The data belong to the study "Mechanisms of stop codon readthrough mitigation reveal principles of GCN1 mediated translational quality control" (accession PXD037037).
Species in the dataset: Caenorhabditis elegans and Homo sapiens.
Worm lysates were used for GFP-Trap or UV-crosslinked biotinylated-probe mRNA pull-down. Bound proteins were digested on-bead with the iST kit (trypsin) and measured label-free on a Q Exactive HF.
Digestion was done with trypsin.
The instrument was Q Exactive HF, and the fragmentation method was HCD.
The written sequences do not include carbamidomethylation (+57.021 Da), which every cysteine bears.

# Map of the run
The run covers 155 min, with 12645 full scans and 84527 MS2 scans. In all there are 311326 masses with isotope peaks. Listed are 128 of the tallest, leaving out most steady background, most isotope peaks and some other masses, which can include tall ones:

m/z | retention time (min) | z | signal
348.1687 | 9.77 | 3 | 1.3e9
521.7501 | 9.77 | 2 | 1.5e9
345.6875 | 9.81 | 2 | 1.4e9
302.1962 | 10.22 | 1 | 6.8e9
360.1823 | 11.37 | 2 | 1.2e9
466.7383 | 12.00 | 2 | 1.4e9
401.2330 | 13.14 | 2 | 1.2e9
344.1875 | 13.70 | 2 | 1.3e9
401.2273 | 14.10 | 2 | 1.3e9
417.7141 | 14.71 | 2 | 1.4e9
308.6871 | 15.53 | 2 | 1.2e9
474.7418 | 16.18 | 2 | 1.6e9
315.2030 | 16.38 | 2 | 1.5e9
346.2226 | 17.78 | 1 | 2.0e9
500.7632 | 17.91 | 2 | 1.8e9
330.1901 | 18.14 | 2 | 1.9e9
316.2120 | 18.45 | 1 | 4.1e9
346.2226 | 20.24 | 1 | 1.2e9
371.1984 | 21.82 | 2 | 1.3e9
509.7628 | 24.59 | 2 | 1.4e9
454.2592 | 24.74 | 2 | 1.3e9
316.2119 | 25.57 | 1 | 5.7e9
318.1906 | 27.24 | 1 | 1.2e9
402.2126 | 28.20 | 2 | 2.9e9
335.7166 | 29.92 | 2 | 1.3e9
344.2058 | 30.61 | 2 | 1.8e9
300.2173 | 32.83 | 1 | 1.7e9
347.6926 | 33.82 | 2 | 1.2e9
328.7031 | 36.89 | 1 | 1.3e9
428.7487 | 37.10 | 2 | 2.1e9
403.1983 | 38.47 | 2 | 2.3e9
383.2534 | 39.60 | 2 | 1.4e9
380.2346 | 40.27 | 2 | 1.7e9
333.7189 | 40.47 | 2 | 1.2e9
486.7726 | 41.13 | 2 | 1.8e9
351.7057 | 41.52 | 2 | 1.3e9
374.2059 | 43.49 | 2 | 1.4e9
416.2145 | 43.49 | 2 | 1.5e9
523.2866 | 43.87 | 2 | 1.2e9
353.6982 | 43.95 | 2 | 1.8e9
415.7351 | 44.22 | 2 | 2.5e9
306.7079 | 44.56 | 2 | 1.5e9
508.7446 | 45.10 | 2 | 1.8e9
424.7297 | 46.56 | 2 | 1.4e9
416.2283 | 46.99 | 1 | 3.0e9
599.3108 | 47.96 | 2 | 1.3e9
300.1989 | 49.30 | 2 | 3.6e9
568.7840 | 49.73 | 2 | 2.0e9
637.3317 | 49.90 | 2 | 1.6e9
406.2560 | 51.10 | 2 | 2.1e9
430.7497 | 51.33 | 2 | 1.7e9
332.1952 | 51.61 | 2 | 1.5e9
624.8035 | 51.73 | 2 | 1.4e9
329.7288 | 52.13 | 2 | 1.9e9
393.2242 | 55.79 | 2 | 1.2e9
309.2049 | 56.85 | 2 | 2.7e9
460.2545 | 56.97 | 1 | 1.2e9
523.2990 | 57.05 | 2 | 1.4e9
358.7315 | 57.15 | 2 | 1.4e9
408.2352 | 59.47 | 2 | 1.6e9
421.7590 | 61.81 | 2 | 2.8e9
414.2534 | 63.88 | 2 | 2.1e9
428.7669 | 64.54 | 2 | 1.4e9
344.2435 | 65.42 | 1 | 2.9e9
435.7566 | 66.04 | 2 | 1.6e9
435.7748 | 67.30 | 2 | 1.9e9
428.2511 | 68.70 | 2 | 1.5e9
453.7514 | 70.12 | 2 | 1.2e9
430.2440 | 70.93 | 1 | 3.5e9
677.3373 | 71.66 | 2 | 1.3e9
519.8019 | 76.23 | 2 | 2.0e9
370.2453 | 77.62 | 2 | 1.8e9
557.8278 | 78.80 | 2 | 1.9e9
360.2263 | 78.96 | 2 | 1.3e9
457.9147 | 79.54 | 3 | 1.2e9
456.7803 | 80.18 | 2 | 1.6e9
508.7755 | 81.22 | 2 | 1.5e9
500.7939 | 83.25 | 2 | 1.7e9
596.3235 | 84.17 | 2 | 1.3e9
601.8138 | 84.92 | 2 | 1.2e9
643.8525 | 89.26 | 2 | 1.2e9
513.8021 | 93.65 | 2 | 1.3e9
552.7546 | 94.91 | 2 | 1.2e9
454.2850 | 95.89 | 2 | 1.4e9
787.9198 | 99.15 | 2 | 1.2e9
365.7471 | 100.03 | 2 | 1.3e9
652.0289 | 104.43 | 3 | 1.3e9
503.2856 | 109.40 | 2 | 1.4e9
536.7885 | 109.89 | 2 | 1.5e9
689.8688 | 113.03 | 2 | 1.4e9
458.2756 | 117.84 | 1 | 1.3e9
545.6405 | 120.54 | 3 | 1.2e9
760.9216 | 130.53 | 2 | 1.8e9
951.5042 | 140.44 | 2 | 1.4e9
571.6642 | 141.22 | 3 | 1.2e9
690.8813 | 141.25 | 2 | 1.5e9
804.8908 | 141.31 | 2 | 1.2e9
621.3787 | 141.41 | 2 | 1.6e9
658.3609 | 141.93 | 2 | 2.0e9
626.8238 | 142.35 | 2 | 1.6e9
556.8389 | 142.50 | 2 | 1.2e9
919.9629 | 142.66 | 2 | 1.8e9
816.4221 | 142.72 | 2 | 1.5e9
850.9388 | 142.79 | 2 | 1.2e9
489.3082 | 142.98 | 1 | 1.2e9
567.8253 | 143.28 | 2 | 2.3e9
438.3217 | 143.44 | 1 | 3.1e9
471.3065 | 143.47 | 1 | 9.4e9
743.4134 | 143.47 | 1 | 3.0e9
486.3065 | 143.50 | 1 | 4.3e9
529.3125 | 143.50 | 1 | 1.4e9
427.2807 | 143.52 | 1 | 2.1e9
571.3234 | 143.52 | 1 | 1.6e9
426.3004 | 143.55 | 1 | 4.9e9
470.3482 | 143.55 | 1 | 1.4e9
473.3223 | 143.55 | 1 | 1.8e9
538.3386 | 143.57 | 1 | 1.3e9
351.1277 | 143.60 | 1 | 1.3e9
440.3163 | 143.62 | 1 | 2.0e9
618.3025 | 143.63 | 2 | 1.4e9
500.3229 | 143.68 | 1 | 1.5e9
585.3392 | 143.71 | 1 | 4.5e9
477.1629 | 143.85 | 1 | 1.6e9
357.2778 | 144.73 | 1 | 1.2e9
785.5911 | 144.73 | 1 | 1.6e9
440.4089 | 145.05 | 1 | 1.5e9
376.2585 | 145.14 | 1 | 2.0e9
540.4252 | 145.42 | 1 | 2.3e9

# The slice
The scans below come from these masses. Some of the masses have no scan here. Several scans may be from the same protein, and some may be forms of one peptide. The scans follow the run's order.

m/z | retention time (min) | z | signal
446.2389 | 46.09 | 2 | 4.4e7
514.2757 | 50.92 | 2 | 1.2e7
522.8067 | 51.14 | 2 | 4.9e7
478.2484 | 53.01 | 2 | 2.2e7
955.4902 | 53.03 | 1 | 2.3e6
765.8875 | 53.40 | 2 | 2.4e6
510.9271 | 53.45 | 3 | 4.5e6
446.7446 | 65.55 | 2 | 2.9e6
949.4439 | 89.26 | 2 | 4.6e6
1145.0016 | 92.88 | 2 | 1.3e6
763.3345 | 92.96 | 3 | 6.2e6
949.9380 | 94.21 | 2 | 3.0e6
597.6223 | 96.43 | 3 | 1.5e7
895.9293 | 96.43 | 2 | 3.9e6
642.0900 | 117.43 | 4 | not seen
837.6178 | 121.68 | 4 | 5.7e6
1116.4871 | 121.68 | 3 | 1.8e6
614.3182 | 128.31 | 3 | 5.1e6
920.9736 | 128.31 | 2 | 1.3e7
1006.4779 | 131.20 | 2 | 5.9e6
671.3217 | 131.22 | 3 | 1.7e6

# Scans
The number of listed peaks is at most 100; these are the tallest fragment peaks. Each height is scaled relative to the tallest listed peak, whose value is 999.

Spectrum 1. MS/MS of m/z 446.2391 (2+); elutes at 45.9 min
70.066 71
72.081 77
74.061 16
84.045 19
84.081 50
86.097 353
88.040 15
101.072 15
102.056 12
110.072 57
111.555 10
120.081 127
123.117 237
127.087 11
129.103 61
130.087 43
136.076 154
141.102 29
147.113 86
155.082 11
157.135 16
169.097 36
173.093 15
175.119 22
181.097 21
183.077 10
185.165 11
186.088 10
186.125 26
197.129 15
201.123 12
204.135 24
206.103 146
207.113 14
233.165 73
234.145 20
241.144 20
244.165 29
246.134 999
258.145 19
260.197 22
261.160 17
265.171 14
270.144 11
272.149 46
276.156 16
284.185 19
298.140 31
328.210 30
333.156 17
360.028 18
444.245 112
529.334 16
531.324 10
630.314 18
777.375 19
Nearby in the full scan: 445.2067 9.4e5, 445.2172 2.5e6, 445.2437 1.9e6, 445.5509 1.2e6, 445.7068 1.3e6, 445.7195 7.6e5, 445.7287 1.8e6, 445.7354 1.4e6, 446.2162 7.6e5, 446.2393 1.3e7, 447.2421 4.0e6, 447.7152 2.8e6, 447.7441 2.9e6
Rank 1: IFADPAEK via the M+1 peak - 0.75
Identified fragments:
147.113  y1
276.156  y2
444.245  y4
630.314  y6
777.375  y7
261.160  b2
129.103  y1-H2O
130.087  y1-NH3
258.145  y2-H2O
233.165  a2
298.140  int PAE
70.066  imm. P
84.045  imm. E-H2O
84.081  imm. K-NH3
86.097  imm. L/I
88.040  imm. D
102.056  imm. E
120.081  imm. F

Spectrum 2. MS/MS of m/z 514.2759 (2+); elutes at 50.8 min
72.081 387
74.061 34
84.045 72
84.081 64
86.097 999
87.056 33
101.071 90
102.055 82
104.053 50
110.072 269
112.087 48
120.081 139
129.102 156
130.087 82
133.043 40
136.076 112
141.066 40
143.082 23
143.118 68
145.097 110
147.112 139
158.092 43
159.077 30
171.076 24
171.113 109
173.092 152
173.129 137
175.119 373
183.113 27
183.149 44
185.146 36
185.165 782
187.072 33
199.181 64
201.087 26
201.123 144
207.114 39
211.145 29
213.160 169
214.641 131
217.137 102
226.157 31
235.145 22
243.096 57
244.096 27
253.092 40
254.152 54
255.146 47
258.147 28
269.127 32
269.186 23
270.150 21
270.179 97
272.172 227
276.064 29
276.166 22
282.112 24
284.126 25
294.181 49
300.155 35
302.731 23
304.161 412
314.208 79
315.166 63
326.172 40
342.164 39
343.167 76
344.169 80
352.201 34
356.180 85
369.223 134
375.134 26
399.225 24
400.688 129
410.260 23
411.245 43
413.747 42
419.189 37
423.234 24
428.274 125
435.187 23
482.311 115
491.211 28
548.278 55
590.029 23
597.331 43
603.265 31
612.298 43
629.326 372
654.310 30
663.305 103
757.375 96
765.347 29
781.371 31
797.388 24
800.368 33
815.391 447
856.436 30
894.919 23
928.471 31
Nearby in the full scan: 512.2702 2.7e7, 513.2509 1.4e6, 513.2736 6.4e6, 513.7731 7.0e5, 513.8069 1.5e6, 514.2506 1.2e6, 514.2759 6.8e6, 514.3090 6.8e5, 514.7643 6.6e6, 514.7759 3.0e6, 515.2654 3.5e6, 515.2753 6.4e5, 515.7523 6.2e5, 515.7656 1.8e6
Rank 1: LVGEDEIPR - 0.40
Identified fragments:
175.119  y1
272.172  y2
629.326  y5
315.166  y5^2
815.391  y7
213.160  b2
270.179  b3
399.225  b4
158.092  y1-NH3
255.146  y2-NH3
612.298  y5-NH3
185.165  a2
159.077  int GE-CO
183.149  int IP-CO
187.072  int GE
211.145  int IP
72.081  imm. V
84.045  imm. E-H2O
86.097  imm. L/I
102.055  imm. E
112.087  imm. R-NH3

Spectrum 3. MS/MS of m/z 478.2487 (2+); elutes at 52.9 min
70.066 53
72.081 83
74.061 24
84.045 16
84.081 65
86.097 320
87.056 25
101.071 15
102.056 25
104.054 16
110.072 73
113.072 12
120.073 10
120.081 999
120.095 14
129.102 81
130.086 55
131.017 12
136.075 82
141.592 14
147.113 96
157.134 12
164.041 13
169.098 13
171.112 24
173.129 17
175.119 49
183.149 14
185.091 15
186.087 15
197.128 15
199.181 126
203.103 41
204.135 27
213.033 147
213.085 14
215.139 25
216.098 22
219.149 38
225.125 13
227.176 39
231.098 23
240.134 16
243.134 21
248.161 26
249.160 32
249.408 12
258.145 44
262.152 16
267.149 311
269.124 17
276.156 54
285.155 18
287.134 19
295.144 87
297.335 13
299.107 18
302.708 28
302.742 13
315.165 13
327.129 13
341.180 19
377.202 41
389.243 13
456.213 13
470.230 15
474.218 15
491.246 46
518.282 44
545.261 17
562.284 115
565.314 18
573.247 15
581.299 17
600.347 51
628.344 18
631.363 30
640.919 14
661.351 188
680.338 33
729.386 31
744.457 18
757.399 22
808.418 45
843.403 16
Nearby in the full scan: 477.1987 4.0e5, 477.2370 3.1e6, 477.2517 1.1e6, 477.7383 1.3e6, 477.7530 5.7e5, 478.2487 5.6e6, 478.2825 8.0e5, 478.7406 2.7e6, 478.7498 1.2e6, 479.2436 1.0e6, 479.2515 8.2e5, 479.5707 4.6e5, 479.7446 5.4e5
Rank 1: FFVANTEK - 0.99
Identified fragments:
147.113  y1
276.156  y2
377.202  y3
491.246  y4
562.284  y5
661.351  y6
808.418  y7
295.144  b2
680.338  b6
129.102  y1-H2O
130.086  y1-NH3
258.145  y2-H2O
474.218  y4-NH3
545.261  y5-NH3
267.149  a2
171.112  int VA
186.087  int AN
203.103  int TE-CO
213.085  int TE-H2O
216.098  int NT
231.098  int TE
269.124  int ANT-H2O
285.155  int VAN
287.134  int ANT
72.081  imm. V
74.061  imm. T
84.045  imm. E-H2O
84.081  imm. K-NH3
87.056  imm. N
102.056  imm. E
120.081  imm. F

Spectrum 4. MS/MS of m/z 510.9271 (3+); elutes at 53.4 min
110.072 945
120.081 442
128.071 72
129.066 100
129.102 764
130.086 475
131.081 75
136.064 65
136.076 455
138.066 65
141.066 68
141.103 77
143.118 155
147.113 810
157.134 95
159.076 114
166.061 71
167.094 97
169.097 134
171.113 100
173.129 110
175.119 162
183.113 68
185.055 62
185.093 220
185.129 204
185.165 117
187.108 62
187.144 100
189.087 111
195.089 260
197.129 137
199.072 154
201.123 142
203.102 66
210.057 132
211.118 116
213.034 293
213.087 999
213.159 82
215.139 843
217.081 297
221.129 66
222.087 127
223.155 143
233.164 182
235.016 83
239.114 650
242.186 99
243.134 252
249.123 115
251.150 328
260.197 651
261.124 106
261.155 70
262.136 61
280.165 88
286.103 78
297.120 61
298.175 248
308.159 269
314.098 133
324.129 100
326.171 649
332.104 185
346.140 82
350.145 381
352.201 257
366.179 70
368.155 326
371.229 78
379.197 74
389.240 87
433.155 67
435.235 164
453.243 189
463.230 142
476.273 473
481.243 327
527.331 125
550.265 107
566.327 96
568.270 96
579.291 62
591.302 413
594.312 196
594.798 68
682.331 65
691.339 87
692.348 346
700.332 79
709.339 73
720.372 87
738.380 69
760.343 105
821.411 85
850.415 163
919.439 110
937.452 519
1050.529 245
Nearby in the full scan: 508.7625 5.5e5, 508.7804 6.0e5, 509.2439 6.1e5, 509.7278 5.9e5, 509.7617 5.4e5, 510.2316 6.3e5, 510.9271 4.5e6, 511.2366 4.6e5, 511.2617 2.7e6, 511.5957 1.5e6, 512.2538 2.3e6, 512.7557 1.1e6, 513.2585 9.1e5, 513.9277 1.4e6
Rank 1: LETHLSGTTDSELK - 0.99
Identified fragments:
147.113  y1
260.197  y2
389.240  y3
476.273  y4
591.302  y5
692.348  y6
850.415  y8
937.452  y9
1050.529  y10
709.339  y13^2
243.134  b2
481.243  b4
738.380  b7
129.102  y1-H2O
130.086  y1-NH3
242.186  y2-H2O
371.229  y3-H2O
919.439  y9-H2O
700.332  y13-H2O^2
326.171  b3-H2O
463.230  b4-H2O
720.372  b7-H2O
821.411  b8-H2O
215.139  a2
453.243  a4
350.145  int ETH-H2O
352.201  int THL
368.155  int ETH
433.155  int TDSE
110.072  imm. H

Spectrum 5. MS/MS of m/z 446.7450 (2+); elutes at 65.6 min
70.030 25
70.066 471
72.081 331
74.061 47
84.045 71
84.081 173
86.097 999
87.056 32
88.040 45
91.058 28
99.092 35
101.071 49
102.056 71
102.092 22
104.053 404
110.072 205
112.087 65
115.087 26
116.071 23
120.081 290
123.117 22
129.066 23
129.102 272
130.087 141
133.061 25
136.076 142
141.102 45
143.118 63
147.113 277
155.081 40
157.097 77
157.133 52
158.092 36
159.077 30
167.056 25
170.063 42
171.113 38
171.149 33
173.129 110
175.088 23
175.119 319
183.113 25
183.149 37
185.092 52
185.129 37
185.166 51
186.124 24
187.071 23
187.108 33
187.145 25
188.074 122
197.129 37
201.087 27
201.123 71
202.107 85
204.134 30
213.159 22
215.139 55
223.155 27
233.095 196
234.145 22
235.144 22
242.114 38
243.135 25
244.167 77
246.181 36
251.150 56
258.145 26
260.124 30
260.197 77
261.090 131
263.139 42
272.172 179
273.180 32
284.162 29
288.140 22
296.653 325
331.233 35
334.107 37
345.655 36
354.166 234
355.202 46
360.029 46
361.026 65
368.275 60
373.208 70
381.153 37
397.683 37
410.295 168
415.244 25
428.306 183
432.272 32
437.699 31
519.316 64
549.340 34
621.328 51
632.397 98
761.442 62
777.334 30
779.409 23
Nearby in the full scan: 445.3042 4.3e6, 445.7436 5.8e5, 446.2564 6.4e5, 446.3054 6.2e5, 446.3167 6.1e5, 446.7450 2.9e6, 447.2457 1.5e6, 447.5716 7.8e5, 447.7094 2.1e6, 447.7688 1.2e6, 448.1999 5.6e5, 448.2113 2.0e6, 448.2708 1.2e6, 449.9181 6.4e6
Rank 1: MELSTAIK - 0.98
Identified fragments:
147.113  y1
260.197  y2
331.233  y3
519.316  y5
632.397  y6
761.442  y7
261.090  b2
129.102  y1-H2O
130.087  y1-NH3
233.095  a2
242.114  int STA-H2O
260.124  int STA
373.208  int LSTA
74.061  imm. T
84.045  imm. E-H2O
84.081  imm. K-NH3
86.097  imm. L/I
102.056  imm. E
104.053  imm. M

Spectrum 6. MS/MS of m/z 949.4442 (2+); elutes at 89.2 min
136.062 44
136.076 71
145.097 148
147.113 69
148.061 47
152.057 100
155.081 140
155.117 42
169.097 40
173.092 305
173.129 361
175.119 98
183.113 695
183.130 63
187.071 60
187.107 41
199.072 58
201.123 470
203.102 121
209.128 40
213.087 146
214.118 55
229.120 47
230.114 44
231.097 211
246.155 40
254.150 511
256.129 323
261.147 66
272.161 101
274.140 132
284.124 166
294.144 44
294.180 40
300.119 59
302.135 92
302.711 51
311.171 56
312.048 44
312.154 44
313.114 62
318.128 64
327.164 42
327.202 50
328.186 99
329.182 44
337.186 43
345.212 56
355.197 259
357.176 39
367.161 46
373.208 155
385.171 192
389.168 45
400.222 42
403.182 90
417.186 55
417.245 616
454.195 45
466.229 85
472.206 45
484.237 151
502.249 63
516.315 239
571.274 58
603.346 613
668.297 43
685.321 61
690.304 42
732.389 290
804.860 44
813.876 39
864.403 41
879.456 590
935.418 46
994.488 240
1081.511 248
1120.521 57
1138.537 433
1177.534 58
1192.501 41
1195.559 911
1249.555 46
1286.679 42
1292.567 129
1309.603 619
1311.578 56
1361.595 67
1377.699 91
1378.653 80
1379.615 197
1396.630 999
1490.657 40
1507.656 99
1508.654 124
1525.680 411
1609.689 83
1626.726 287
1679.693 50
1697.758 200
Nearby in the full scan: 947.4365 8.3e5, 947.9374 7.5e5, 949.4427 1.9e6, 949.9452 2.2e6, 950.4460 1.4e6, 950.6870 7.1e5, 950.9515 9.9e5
Rank 1: VTATESNGGSDFESVRIE - 0.99
Identified fragments:
148.061  y1
261.147  y2
417.245  y3
516.315  y4
603.346  y5
732.389  y6
879.456  y7
994.488  y8
1081.511  y9
1138.537  y10
1195.559  y11
1309.603  y12
1396.630  y13
1525.680  y14
1626.726  y15
1697.758  y16
201.123  b2
272.161  b3
373.208  b4
502.249  b5
400.222  y3-NH3
1120.521  y10-H2O
1292.567  y12-NH3
1379.615  y13-NH3
690.304  y13-NH3^2
1507.656  y14-H2O
1508.654  y14-NH3
1609.689  y15-NH3
804.860  y15-H2O^2
183.113  b2-H2O
254.150  b3-H2O
355.197  b4-H2O
484.237  b5-H2O
571.274  b6-H2O
685.321  b7-H2O
173.129  a2
345.212  a4
145.097  int TA-CO
155.081  int TA-H2O
169.097  int SV-H2O
173.092  int TA
187.107  int SV
203.102  int TE-CO
213.087  int TE-H2O
231.097  int TE
256.129  int TAT-H2O
274.140  int TAT
284.124  int ATE-H2O
300.119  int TES-H2O
302.135  int ATE
318.128  int TES
389.168  int ATES
403.182  int TATE

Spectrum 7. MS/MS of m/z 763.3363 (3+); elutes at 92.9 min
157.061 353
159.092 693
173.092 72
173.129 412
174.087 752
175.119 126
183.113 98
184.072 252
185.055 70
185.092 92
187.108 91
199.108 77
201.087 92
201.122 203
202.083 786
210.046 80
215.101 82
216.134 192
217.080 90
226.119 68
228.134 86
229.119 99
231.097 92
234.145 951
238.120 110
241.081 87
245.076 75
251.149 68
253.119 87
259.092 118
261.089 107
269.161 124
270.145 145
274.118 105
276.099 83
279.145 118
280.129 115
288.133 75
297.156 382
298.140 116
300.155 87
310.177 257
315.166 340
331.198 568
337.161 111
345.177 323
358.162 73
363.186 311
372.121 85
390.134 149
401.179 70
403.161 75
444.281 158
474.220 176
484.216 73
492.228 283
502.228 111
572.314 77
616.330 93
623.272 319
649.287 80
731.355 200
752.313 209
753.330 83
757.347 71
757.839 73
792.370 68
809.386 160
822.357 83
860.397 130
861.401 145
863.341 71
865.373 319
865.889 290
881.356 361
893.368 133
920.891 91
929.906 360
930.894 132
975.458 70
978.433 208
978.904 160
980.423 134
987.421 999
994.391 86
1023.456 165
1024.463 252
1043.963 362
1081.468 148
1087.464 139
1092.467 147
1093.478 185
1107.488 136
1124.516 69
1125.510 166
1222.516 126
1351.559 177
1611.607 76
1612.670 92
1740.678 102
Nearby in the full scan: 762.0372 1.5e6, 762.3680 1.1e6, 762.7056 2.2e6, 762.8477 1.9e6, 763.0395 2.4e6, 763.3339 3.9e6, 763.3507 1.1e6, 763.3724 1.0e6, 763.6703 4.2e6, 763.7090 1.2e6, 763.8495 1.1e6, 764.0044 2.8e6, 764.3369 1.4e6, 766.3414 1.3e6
Rank 1: NSIDESERFETVEEMEESK - 0.99
Identified fragments:
234.145  y2
363.186  y3
492.228  y4
623.272  y5
752.313  y6
881.356  y7
980.423  y8
1081.468  y9
757.347  y12^2
865.373  y14^2
929.906  y15^2
987.421  y16^2
1043.963  y17^2
1087.464  y18^2
202.083  b2
315.166  b3
216.134  y2-H2O
345.177  y3-H2O
173.092  y3-H2O^2
474.220  y4-H2O
863.341  y7-H2O
920.891  y15-H2O^2
978.904  y16-NH3^2
184.072  b2-H2O
185.055  b2-NH3
297.156  b3-H2O
298.140  b3-NH3
174.087  a2
173.129  int SI-CO
183.113  int SI-H2O
201.122  int SI
217.080  int ES
229.119  int ID
231.097  int ET
241.081  int EE-H2O
245.076  int DE
259.092  int EE
261.089  int EM
358.162  int IDE
372.121  int EEM-H2O
390.134  int EEM
502.228  int ESER

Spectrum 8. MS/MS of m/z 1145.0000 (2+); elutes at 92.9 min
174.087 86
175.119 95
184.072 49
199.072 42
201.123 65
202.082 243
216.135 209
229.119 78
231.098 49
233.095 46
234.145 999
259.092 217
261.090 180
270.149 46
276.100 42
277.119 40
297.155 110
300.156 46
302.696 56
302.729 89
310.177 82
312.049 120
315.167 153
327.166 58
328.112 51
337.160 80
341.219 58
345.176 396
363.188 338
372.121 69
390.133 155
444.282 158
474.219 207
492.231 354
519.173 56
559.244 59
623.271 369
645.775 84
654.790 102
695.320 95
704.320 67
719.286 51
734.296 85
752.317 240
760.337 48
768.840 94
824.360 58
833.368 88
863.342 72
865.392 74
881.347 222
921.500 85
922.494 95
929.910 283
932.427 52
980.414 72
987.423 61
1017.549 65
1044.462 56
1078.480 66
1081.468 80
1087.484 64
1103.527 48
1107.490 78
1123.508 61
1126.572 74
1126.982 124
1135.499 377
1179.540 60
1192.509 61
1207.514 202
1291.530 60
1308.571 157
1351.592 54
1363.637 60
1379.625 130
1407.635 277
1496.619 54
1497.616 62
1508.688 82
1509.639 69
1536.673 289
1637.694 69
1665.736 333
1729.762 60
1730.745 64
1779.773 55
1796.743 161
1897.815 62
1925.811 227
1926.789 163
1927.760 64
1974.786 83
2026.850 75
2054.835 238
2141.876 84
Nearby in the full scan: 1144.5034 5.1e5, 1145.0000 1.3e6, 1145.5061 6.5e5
Rank 1: NSIDESERFETVEEMEESK via the M+1 peak - 0.99
Identified fragments:
234.145  y2
363.188  y3
492.231  y4
623.271  y5
752.317  y6
881.347  y7
980.414  y8
1081.468  y9
1729.762  y14
865.392  y14^2
929.910  y15^2
987.423  y16^2
1087.484  y18^2
202.082  b2
315.167  b3
559.244  b5
1078.480  b9
1207.514  b10
1308.571  b11
654.790  b11^2
1407.635  b12
704.320  b12^2
1536.673  b13
768.840  b13^2
1665.736  b14
833.368  b14^2
1796.743  b15
1925.811  b16
2054.835  b17
2141.876  b18
216.135  y2-H2O
345.176  y3-H2O
474.219  y4-H2O
734.296  y6-H2O
863.342  y7-H2O
1192.509  y10-H2O
184.072  b2-H2O
297.155  b3-H2O
1291.530  b11-NH3
645.775  b11-H2O^2
695.320  b12-H2O^2
760.337  b13-NH3^2
824.360  b14-H2O^2
1779.773  b15-NH3
174.087  a2
1508.688  a13
1897.815  a16
2026.850  a17
1135.499  p-H2O^2
201.123  int SI
229.119  int ID
231.098  int ET
233.095  int EM-CO
259.092  int EE
261.090  int EM
277.119  int FE
372.121  int EEM-H2O
390.133  int EEM
519.173  int EEME

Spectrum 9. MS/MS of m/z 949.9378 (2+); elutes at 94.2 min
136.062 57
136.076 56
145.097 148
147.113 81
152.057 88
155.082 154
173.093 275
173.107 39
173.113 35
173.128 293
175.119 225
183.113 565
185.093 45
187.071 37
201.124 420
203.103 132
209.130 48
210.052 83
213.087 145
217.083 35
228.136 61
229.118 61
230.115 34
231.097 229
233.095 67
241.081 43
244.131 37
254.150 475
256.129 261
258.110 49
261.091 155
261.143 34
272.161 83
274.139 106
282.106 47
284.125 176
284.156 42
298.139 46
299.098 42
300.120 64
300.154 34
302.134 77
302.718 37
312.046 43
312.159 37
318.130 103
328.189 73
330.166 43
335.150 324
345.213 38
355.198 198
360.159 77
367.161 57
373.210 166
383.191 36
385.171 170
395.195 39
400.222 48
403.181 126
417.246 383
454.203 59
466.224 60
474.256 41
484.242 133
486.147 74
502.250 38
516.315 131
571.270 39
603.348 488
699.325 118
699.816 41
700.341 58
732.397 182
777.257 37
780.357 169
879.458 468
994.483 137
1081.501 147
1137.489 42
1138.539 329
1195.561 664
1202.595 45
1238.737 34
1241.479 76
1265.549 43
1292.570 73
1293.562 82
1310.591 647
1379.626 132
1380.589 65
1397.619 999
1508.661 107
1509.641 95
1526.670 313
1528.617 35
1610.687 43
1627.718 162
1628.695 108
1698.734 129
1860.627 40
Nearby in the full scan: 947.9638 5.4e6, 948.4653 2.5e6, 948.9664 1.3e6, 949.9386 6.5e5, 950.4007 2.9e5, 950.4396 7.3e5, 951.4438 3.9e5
Relative to scan 6, this peptide measures about 0.99 Da heavier. Shared peaks include that scan's y3, y4, y5, y6, y7, y8, y10 and y11. Shifted by that mass: that scan's y12 to 1310.591, y13 to 1397.619, y14 to 1526.670, y15 to 1627.718, y16 to 1698.734.
Rank 1: VTATESN[+0.9840]GGSDFESVRIE - 0.99
Identified fragments:
261.143  y2
417.246  y3
516.315  y4
603.348  y5
732.397  y6
879.458  y7
994.483  y8
1138.539  y10
1195.561  y11
1310.591  y12
1397.619  y13
1526.670  y14
1627.718  y15
1698.734  y16
201.124  b2
272.161  b3
373.210  b4
502.250  b5
400.222  y3-NH3
1292.570  y12-H2O
1293.562  y12-NH3
1379.626  y13-H2O
1380.589  y13-NH3
1508.661  y14-H2O
1509.641  y14-NH3
1610.687  y15-NH3
183.113  b2-H2O
254.150  b3-H2O
355.198  b4-H2O
484.242  b5-H2O
571.270  b6-H2O
173.128  a2
345.213  a4
474.256  a5
145.097  int TA-CO
155.082  int TA-H2O
173.093  int TA
203.103  int TE-CO
213.087  int TE-H2O
217.083  int ES
231.097  int TE
256.129  int TAT-H2O
274.139  int TAT
284.125  int ATE-H2O
300.120  int TES-H2O
302.134  int ATE
318.130  int TES
403.181  int TATE

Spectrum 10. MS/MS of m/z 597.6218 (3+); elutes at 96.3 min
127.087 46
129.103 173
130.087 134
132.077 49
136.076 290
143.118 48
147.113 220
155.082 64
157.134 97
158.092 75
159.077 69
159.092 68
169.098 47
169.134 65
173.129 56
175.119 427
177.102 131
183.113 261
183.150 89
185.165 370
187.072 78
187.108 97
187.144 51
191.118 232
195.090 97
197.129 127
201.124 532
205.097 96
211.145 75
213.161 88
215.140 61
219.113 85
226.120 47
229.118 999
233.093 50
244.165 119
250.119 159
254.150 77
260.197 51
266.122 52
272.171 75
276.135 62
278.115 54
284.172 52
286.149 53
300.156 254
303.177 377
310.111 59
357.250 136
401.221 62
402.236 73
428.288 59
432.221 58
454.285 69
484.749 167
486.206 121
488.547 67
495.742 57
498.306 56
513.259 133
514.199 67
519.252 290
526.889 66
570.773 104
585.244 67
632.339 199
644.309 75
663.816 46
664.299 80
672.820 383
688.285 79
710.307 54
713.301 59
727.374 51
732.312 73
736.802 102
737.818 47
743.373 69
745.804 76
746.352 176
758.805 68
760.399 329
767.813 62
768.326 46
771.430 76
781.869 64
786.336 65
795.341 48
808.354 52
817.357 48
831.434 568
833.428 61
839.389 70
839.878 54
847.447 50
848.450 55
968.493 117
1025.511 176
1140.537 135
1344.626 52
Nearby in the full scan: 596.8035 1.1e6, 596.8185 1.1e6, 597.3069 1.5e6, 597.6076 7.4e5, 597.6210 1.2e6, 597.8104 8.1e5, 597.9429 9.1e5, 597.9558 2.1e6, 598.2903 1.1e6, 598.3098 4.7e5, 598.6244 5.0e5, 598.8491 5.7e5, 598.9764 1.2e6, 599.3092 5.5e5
Rank 1: LDAFGFDGHAQISEQR - 0.99
Identified fragments:
175.119  y1
303.177  y2
432.221  y3
519.252  y4
632.339  y5
760.399  y6
831.434  y7
968.493  y8
484.749  y8^2
1025.511  y9
513.259  y9^2
1140.537  y10
570.773  y10^2
644.309  y11^2
1344.626  y12
672.820  y12^2
746.352  y13^2
781.869  y14^2
839.389  y15^2
229.118  b2
300.156  b3
158.092  y1-NH3
286.149  y2-NH3
743.373  y6-NH3
663.816  y12-H2O^2
664.299  y12-NH3^2
201.124  a2
159.077  int DA-CO
177.102  int FG-CO
187.072  int DA
191.118  int AF-CO
195.090  int GH
205.097  int FG
219.113  int AF
276.135  int AFG

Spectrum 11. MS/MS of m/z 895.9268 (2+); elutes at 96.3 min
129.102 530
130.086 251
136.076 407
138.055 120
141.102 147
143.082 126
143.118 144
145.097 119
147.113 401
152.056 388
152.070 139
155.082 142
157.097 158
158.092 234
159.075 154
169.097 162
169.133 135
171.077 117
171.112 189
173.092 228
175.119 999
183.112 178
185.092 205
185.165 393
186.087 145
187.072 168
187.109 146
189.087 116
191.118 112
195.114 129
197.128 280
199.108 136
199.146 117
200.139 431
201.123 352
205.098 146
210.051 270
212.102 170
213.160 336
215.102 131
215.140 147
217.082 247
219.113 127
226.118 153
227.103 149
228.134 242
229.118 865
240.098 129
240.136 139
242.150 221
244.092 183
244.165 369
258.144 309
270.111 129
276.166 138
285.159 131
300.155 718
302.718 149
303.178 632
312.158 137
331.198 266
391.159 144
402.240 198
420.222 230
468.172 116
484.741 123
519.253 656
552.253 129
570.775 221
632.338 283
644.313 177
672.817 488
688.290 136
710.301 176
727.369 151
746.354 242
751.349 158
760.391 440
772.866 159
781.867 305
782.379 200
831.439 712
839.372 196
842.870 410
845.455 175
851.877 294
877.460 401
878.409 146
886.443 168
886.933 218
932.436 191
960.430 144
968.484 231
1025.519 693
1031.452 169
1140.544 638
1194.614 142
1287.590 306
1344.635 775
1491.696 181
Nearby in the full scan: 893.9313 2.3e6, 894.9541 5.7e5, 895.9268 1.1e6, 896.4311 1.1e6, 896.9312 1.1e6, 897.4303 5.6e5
Same neutral mass as scan 10, in a different charge state and at about the same time. Shared peaks include that scan's y10, y10^2, y11^2, y12, y12^2, y13^2, y14^2 and y15^2.
Rank 1: LDAFGFDGHAQISEQR - 0.99
Identified fragments:
175.119  y1
303.178  y2
519.253  y4
632.338  y5
760.391  y6
831.439  y7
968.484  y8
484.741  y8^2
1025.519  y9
1140.544  y10
570.775  y10^2
1287.590  y11
644.313  y11^2
1344.635  y12
672.817  y12^2
1491.696  y13
746.354  y13^2
781.867  y14^2
839.372  y15^2
229.118  b2
300.155  b3
960.430  b9
1031.452  b10
158.092  y1-NH3
772.866  y14-H2O^2
201.123  a2
886.933  p-H2O^2
159.075  int DA-CO
187.072  int DA
189.087  int SE-CO
191.118  int AF-CO
205.098  int FG
217.082  int SE
219.113  int AF
242.150  int QI
391.159  int DAFG

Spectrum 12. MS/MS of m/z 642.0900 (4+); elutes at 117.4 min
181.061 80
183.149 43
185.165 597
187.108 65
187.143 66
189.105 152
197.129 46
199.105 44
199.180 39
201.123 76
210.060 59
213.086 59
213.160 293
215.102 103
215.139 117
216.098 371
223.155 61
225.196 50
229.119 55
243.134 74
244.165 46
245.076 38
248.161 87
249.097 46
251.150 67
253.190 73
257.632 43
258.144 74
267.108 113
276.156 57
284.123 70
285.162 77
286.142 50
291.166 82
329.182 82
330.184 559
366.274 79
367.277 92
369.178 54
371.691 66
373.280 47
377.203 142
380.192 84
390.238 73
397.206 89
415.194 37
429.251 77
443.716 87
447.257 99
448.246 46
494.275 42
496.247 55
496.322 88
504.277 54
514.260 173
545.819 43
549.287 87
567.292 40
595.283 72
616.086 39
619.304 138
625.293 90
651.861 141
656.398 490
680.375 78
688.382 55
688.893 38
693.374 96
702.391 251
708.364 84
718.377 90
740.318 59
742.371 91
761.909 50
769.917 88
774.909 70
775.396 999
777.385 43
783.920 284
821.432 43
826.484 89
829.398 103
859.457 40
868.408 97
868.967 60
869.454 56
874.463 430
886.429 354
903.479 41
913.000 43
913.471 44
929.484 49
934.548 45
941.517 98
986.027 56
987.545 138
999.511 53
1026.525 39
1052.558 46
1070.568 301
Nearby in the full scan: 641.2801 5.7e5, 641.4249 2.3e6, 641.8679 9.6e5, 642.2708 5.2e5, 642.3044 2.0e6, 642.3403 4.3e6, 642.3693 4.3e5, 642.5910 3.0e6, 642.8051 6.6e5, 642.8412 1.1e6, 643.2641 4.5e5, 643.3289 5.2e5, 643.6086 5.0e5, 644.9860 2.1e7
Rank 1: SQLEHILLRPDTYIGSVEHTEK - 0.99
Identified fragments:
276.156  y2
377.203  y3
189.105  y3^2
514.260  y4
257.632  y4^2
742.371  y6
371.691  y6^2
829.398  y7
886.429  y8
443.716  y8^2
999.511  y9
929.484  y16^2
986.027  y17^2
216.098  b2
329.182  b3
595.283  b5
708.364  b6
934.548  b8
545.819  b9^2
651.861  b11^2
702.391  b12^2
783.920  b13^2
868.967  b15^2
1026.525  b18^2
258.144  y2-H2O
496.247  y4-H2O
625.293  y5-H2O
868.408  y8-H2O
693.374  b12-H2O^2
774.909  b13-H2O^2
775.396  b13-NH3^2
903.479  b16-H2O^2
567.292  a5
680.375  a6
380.192  int LEH

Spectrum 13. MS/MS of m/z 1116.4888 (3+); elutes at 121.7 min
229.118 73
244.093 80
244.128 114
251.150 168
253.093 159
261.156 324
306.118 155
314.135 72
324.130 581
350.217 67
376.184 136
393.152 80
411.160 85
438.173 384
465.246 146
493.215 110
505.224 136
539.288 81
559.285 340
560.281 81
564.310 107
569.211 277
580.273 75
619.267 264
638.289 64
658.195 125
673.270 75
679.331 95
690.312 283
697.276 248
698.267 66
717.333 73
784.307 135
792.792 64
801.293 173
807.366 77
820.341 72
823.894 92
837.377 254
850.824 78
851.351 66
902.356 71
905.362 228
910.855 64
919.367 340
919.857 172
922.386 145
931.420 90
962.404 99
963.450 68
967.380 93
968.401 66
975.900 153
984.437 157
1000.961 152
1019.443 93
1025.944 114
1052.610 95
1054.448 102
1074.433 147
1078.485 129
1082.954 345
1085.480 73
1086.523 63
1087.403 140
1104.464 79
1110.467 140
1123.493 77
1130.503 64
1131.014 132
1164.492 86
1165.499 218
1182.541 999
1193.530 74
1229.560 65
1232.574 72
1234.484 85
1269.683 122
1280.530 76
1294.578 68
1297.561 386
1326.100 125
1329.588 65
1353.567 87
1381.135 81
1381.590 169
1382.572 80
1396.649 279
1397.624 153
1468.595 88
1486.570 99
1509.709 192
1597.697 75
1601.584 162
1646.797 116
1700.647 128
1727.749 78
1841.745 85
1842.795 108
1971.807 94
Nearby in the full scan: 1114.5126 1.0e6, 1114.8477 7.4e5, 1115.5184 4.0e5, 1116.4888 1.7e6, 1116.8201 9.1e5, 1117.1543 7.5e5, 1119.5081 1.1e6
Rank 1: GHENMQSSTDFHDDVHLVDPTFFANEDNK via the M+1 peak - 0.99
Identified fragments:
261.156  y2
376.184  y3
505.224  y4
619.267  y5
690.312  y6
837.377  y7
984.437  y8
1085.480  y9
1182.541  y10
1297.561  y11
1396.649  y12
1509.709  y13
1646.797  y14
823.894  y14^2
1130.503  y19^2
324.130  b3
438.173  b4
569.211  b5
697.276  b6
784.307  b7
1087.403  b10
1234.484  b11
1486.570  b13
1601.584  b14
801.293  b14^2
1700.647  b15
850.824  b15^2
919.367  b16^2
975.900  b17^2
1082.954  b19^2
244.128  y2-NH3
673.270  y6-NH3
820.341  y7-NH3
1165.499  y10-NH3
1280.530  y11-NH3
1229.560  y21-H2O^2
306.118  b3-H2O
792.792  b14-NH3^2
910.855  b16-NH3^2
967.380  b17-NH3^2
1074.433  b19-NH3^2
1110.467  p-NH3^3
244.093  int EN
251.150  int HL
253.093  int HD
314.135  int DPT
350.217  int VHL
465.246  int DVHL
1131.014  y19^2 isotope

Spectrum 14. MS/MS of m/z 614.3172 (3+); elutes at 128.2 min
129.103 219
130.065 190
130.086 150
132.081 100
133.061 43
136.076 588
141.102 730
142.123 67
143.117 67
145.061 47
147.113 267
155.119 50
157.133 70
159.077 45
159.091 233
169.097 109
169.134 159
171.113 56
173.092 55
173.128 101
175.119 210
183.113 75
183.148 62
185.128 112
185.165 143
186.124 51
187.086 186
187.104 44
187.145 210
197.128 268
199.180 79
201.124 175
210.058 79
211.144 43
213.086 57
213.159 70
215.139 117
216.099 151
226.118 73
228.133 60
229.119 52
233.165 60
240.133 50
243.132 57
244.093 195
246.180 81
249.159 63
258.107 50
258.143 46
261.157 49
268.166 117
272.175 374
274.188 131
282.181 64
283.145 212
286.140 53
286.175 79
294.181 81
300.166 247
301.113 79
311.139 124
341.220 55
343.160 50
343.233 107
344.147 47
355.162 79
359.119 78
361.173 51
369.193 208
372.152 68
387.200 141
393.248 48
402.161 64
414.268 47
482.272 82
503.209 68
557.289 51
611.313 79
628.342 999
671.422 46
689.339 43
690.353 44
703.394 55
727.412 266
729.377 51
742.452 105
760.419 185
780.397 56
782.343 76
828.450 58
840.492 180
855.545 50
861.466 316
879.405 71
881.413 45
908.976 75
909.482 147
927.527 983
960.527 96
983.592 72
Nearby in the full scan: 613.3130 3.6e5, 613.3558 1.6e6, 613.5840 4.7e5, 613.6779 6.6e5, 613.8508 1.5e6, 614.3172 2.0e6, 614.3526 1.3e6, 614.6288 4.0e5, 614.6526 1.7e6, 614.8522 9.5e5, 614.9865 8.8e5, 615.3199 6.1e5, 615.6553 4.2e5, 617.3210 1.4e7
Rank 1: FYLDDQVVTGSQEIVK - 0.99
Identified fragments:
147.113  y1
246.180  y2
703.394  y6
760.419  y7
861.466  y8
960.527  y9
311.139  b2
782.343  b6
881.413  b7
129.103  y1-H2O
130.086  y1-NH3
283.145  a2
136.076  imm. Y

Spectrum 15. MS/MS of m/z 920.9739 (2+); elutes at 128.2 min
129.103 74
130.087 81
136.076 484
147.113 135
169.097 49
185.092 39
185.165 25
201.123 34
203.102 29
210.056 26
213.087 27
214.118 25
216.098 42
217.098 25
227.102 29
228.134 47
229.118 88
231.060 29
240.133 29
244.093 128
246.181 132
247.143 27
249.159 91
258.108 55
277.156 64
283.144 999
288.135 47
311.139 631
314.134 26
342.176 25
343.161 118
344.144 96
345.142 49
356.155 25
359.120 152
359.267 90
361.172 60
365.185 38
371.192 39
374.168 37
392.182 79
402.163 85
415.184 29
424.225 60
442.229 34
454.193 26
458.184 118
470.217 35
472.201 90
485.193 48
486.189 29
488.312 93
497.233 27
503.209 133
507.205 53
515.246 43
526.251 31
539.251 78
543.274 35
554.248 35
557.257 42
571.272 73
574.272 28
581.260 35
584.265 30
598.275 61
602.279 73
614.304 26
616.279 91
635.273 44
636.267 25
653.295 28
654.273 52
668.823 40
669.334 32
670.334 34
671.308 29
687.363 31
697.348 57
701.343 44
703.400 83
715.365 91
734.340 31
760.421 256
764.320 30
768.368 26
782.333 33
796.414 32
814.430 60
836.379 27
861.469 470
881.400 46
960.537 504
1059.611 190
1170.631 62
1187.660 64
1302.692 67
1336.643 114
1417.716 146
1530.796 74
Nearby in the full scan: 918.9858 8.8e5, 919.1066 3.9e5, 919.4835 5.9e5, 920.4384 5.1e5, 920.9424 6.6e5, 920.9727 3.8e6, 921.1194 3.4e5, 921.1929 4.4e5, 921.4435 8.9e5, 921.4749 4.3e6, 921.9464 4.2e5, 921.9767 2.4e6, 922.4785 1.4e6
The same neutral mass as scan 14, in a different charge state and at about the same time. The peaks in common include scan 14's b6, b7, y1, y2, y6, y7, y8 and y9.
Rank 1: FYLDDQVVTGSQEIVK - 0.99
Identified fragments:
147.113  y1
246.181  y2
359.267  y3
488.312  y4
703.400  y6
760.421  y7
861.469  y8
960.537  y9
1059.611  y10
1187.660  y11
1302.692  y12
1417.716  y13
1530.796  y14
311.139  b2
424.225  b3
539.251  b4
654.273  b5
782.333  b6
881.400  b7
129.103  y1-H2O
130.087  y1-NH3
1170.631  y11-NH3
636.267  b5-H2O
764.320  b6-H2O
283.144  a2
201.123  int VT
216.098  int SQ
228.134  int QV
229.118  int LD
231.060  int DD
244.093  int DQ
249.159  int YL-CO
258.108  int QE
277.156  int YL
343.161  int DQV
344.144  int LDD
345.142  int SQE
359.120  int DDQ
371.192  int QEI
374.168  int TGSQ
392.182  int YLD
402.163  int GSQE
442.229  int DQVV
472.201  int LDDQ
507.205  int YLDD
136.076  imm. Y

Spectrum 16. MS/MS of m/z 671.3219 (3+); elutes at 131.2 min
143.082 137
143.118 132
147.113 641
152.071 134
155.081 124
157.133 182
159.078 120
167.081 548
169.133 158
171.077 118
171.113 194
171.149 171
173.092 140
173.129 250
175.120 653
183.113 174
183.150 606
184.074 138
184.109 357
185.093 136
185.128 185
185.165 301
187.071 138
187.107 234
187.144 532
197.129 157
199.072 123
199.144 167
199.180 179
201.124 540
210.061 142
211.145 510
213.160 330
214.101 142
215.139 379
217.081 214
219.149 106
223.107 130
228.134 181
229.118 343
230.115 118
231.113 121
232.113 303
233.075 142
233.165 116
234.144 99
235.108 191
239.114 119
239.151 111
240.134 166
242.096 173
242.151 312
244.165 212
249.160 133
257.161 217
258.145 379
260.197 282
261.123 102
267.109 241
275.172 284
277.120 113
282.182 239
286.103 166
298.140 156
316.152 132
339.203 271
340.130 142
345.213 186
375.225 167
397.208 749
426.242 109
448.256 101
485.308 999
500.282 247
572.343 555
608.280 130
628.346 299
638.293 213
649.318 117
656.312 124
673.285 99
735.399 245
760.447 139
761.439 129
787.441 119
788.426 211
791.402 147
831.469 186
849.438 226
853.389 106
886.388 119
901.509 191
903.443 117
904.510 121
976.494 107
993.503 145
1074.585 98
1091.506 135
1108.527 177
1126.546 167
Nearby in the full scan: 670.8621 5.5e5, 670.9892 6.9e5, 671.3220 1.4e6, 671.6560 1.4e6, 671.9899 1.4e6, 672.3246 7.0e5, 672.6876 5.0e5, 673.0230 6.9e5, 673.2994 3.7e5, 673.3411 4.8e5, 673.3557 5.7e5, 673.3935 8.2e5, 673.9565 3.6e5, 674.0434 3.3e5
Rank 1: QMPLADFTDGSNYSPIQK - 0.99
Identified fragments:
147.113  y1
275.172  y2
485.308  y4
572.343  y5
735.399  y6
849.438  y7
993.503  y9
1108.527  y10
656.312  b6
257.161  y2-H2O
258.145  y2-NH3
1091.506  y10-NH3
242.096  b2-H2O
340.130  b3-NH3
638.293  b6-H2O
232.113  a2
282.182  int PLA
339.203  int PIQ
397.208  int PLAD

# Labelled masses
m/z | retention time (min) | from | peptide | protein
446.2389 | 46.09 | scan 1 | IFADPAEK via the M+1 peak (uncertain) | acs-17, if the peptide is right
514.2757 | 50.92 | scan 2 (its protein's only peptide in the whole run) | LVGEDEIPR (only a guess) | pqn-15, if the peptide is right (rests on one peptide)
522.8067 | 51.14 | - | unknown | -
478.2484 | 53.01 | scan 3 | FFVANTEK | gtbp-1
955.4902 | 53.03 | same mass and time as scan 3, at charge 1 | FFVANTEK | gtbp-1
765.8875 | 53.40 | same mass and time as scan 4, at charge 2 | LETHLSGTTDSELK | txt-6
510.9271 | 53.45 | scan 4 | LETHLSGTTDSELK | txt-6
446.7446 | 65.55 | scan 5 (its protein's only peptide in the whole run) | MELSTAIK | gss-1 (rests on one peptide)
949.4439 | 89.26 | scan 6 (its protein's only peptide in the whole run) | VTATESNGGSDFESVRIE | pugs-8 (rests on one peptide)
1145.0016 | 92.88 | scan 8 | NSIDESERFETVEEMEESK via the M+1 peak | txt-6
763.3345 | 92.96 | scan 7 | NSIDESERFETVEEMEESK | txt-6
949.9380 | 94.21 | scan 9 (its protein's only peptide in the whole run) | VTATESN[+0.9840]GGSDFESVRIE | pugs-8 (rests on one peptide)
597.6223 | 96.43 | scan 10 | LDAFGFDGHAQISEQR | gtbp-1
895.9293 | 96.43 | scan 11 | LDAFGFDGHAQISEQR | gtbp-1
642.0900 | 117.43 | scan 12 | SQLEHILLRPDTYIGSVEHTEK | top-2
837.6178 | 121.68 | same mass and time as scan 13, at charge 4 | GHENMQSSTDFHDDVHLVDPTFFANEDNK via the M+1 peak | Yolk receptor RME-2 (Q9U4E4)
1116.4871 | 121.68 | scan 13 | GHENMQSSTDFHDDVHLVDPTFFANEDNK via the M+1 peak | Yolk receptor RME-2 (Q9U4E4)
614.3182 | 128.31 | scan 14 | FYLDDQVVTGSQEIVK | gtbp-1
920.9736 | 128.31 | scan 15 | FYLDDQVVTGSQEIVK | gtbp-1
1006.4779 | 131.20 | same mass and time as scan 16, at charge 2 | QMPLADFTDGSNYSPIQK | Yolk receptor RME-2 (Q9U4E4)
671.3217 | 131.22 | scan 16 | QMPLADFTDGSNYSPIQK | Yolk receptor RME-2 (Q9U4E4)

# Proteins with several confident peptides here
- Scans 3, 10, 11, 14 and 15: 3 peptides of Ras GTPase-activating protein-binding protein gtbp-1 (gtbp-1, Q21351). These scans cover residues 65-80, 147-154 and 412-427 of its 473 residues.
- Scans 4, 7 and 8: 2 peptides of Transcellular chaperone signaling (X)cross tissue (txt-6, B1GRJ8). These scans cover residues 106-119 and 182-200 of its 224 residues.
- Scans 13 and 16: 2 peptides of Yolk receptor RME-2 (Q9U4E4). These scans cover residues 175-203 and 400-417 of its 925 residues.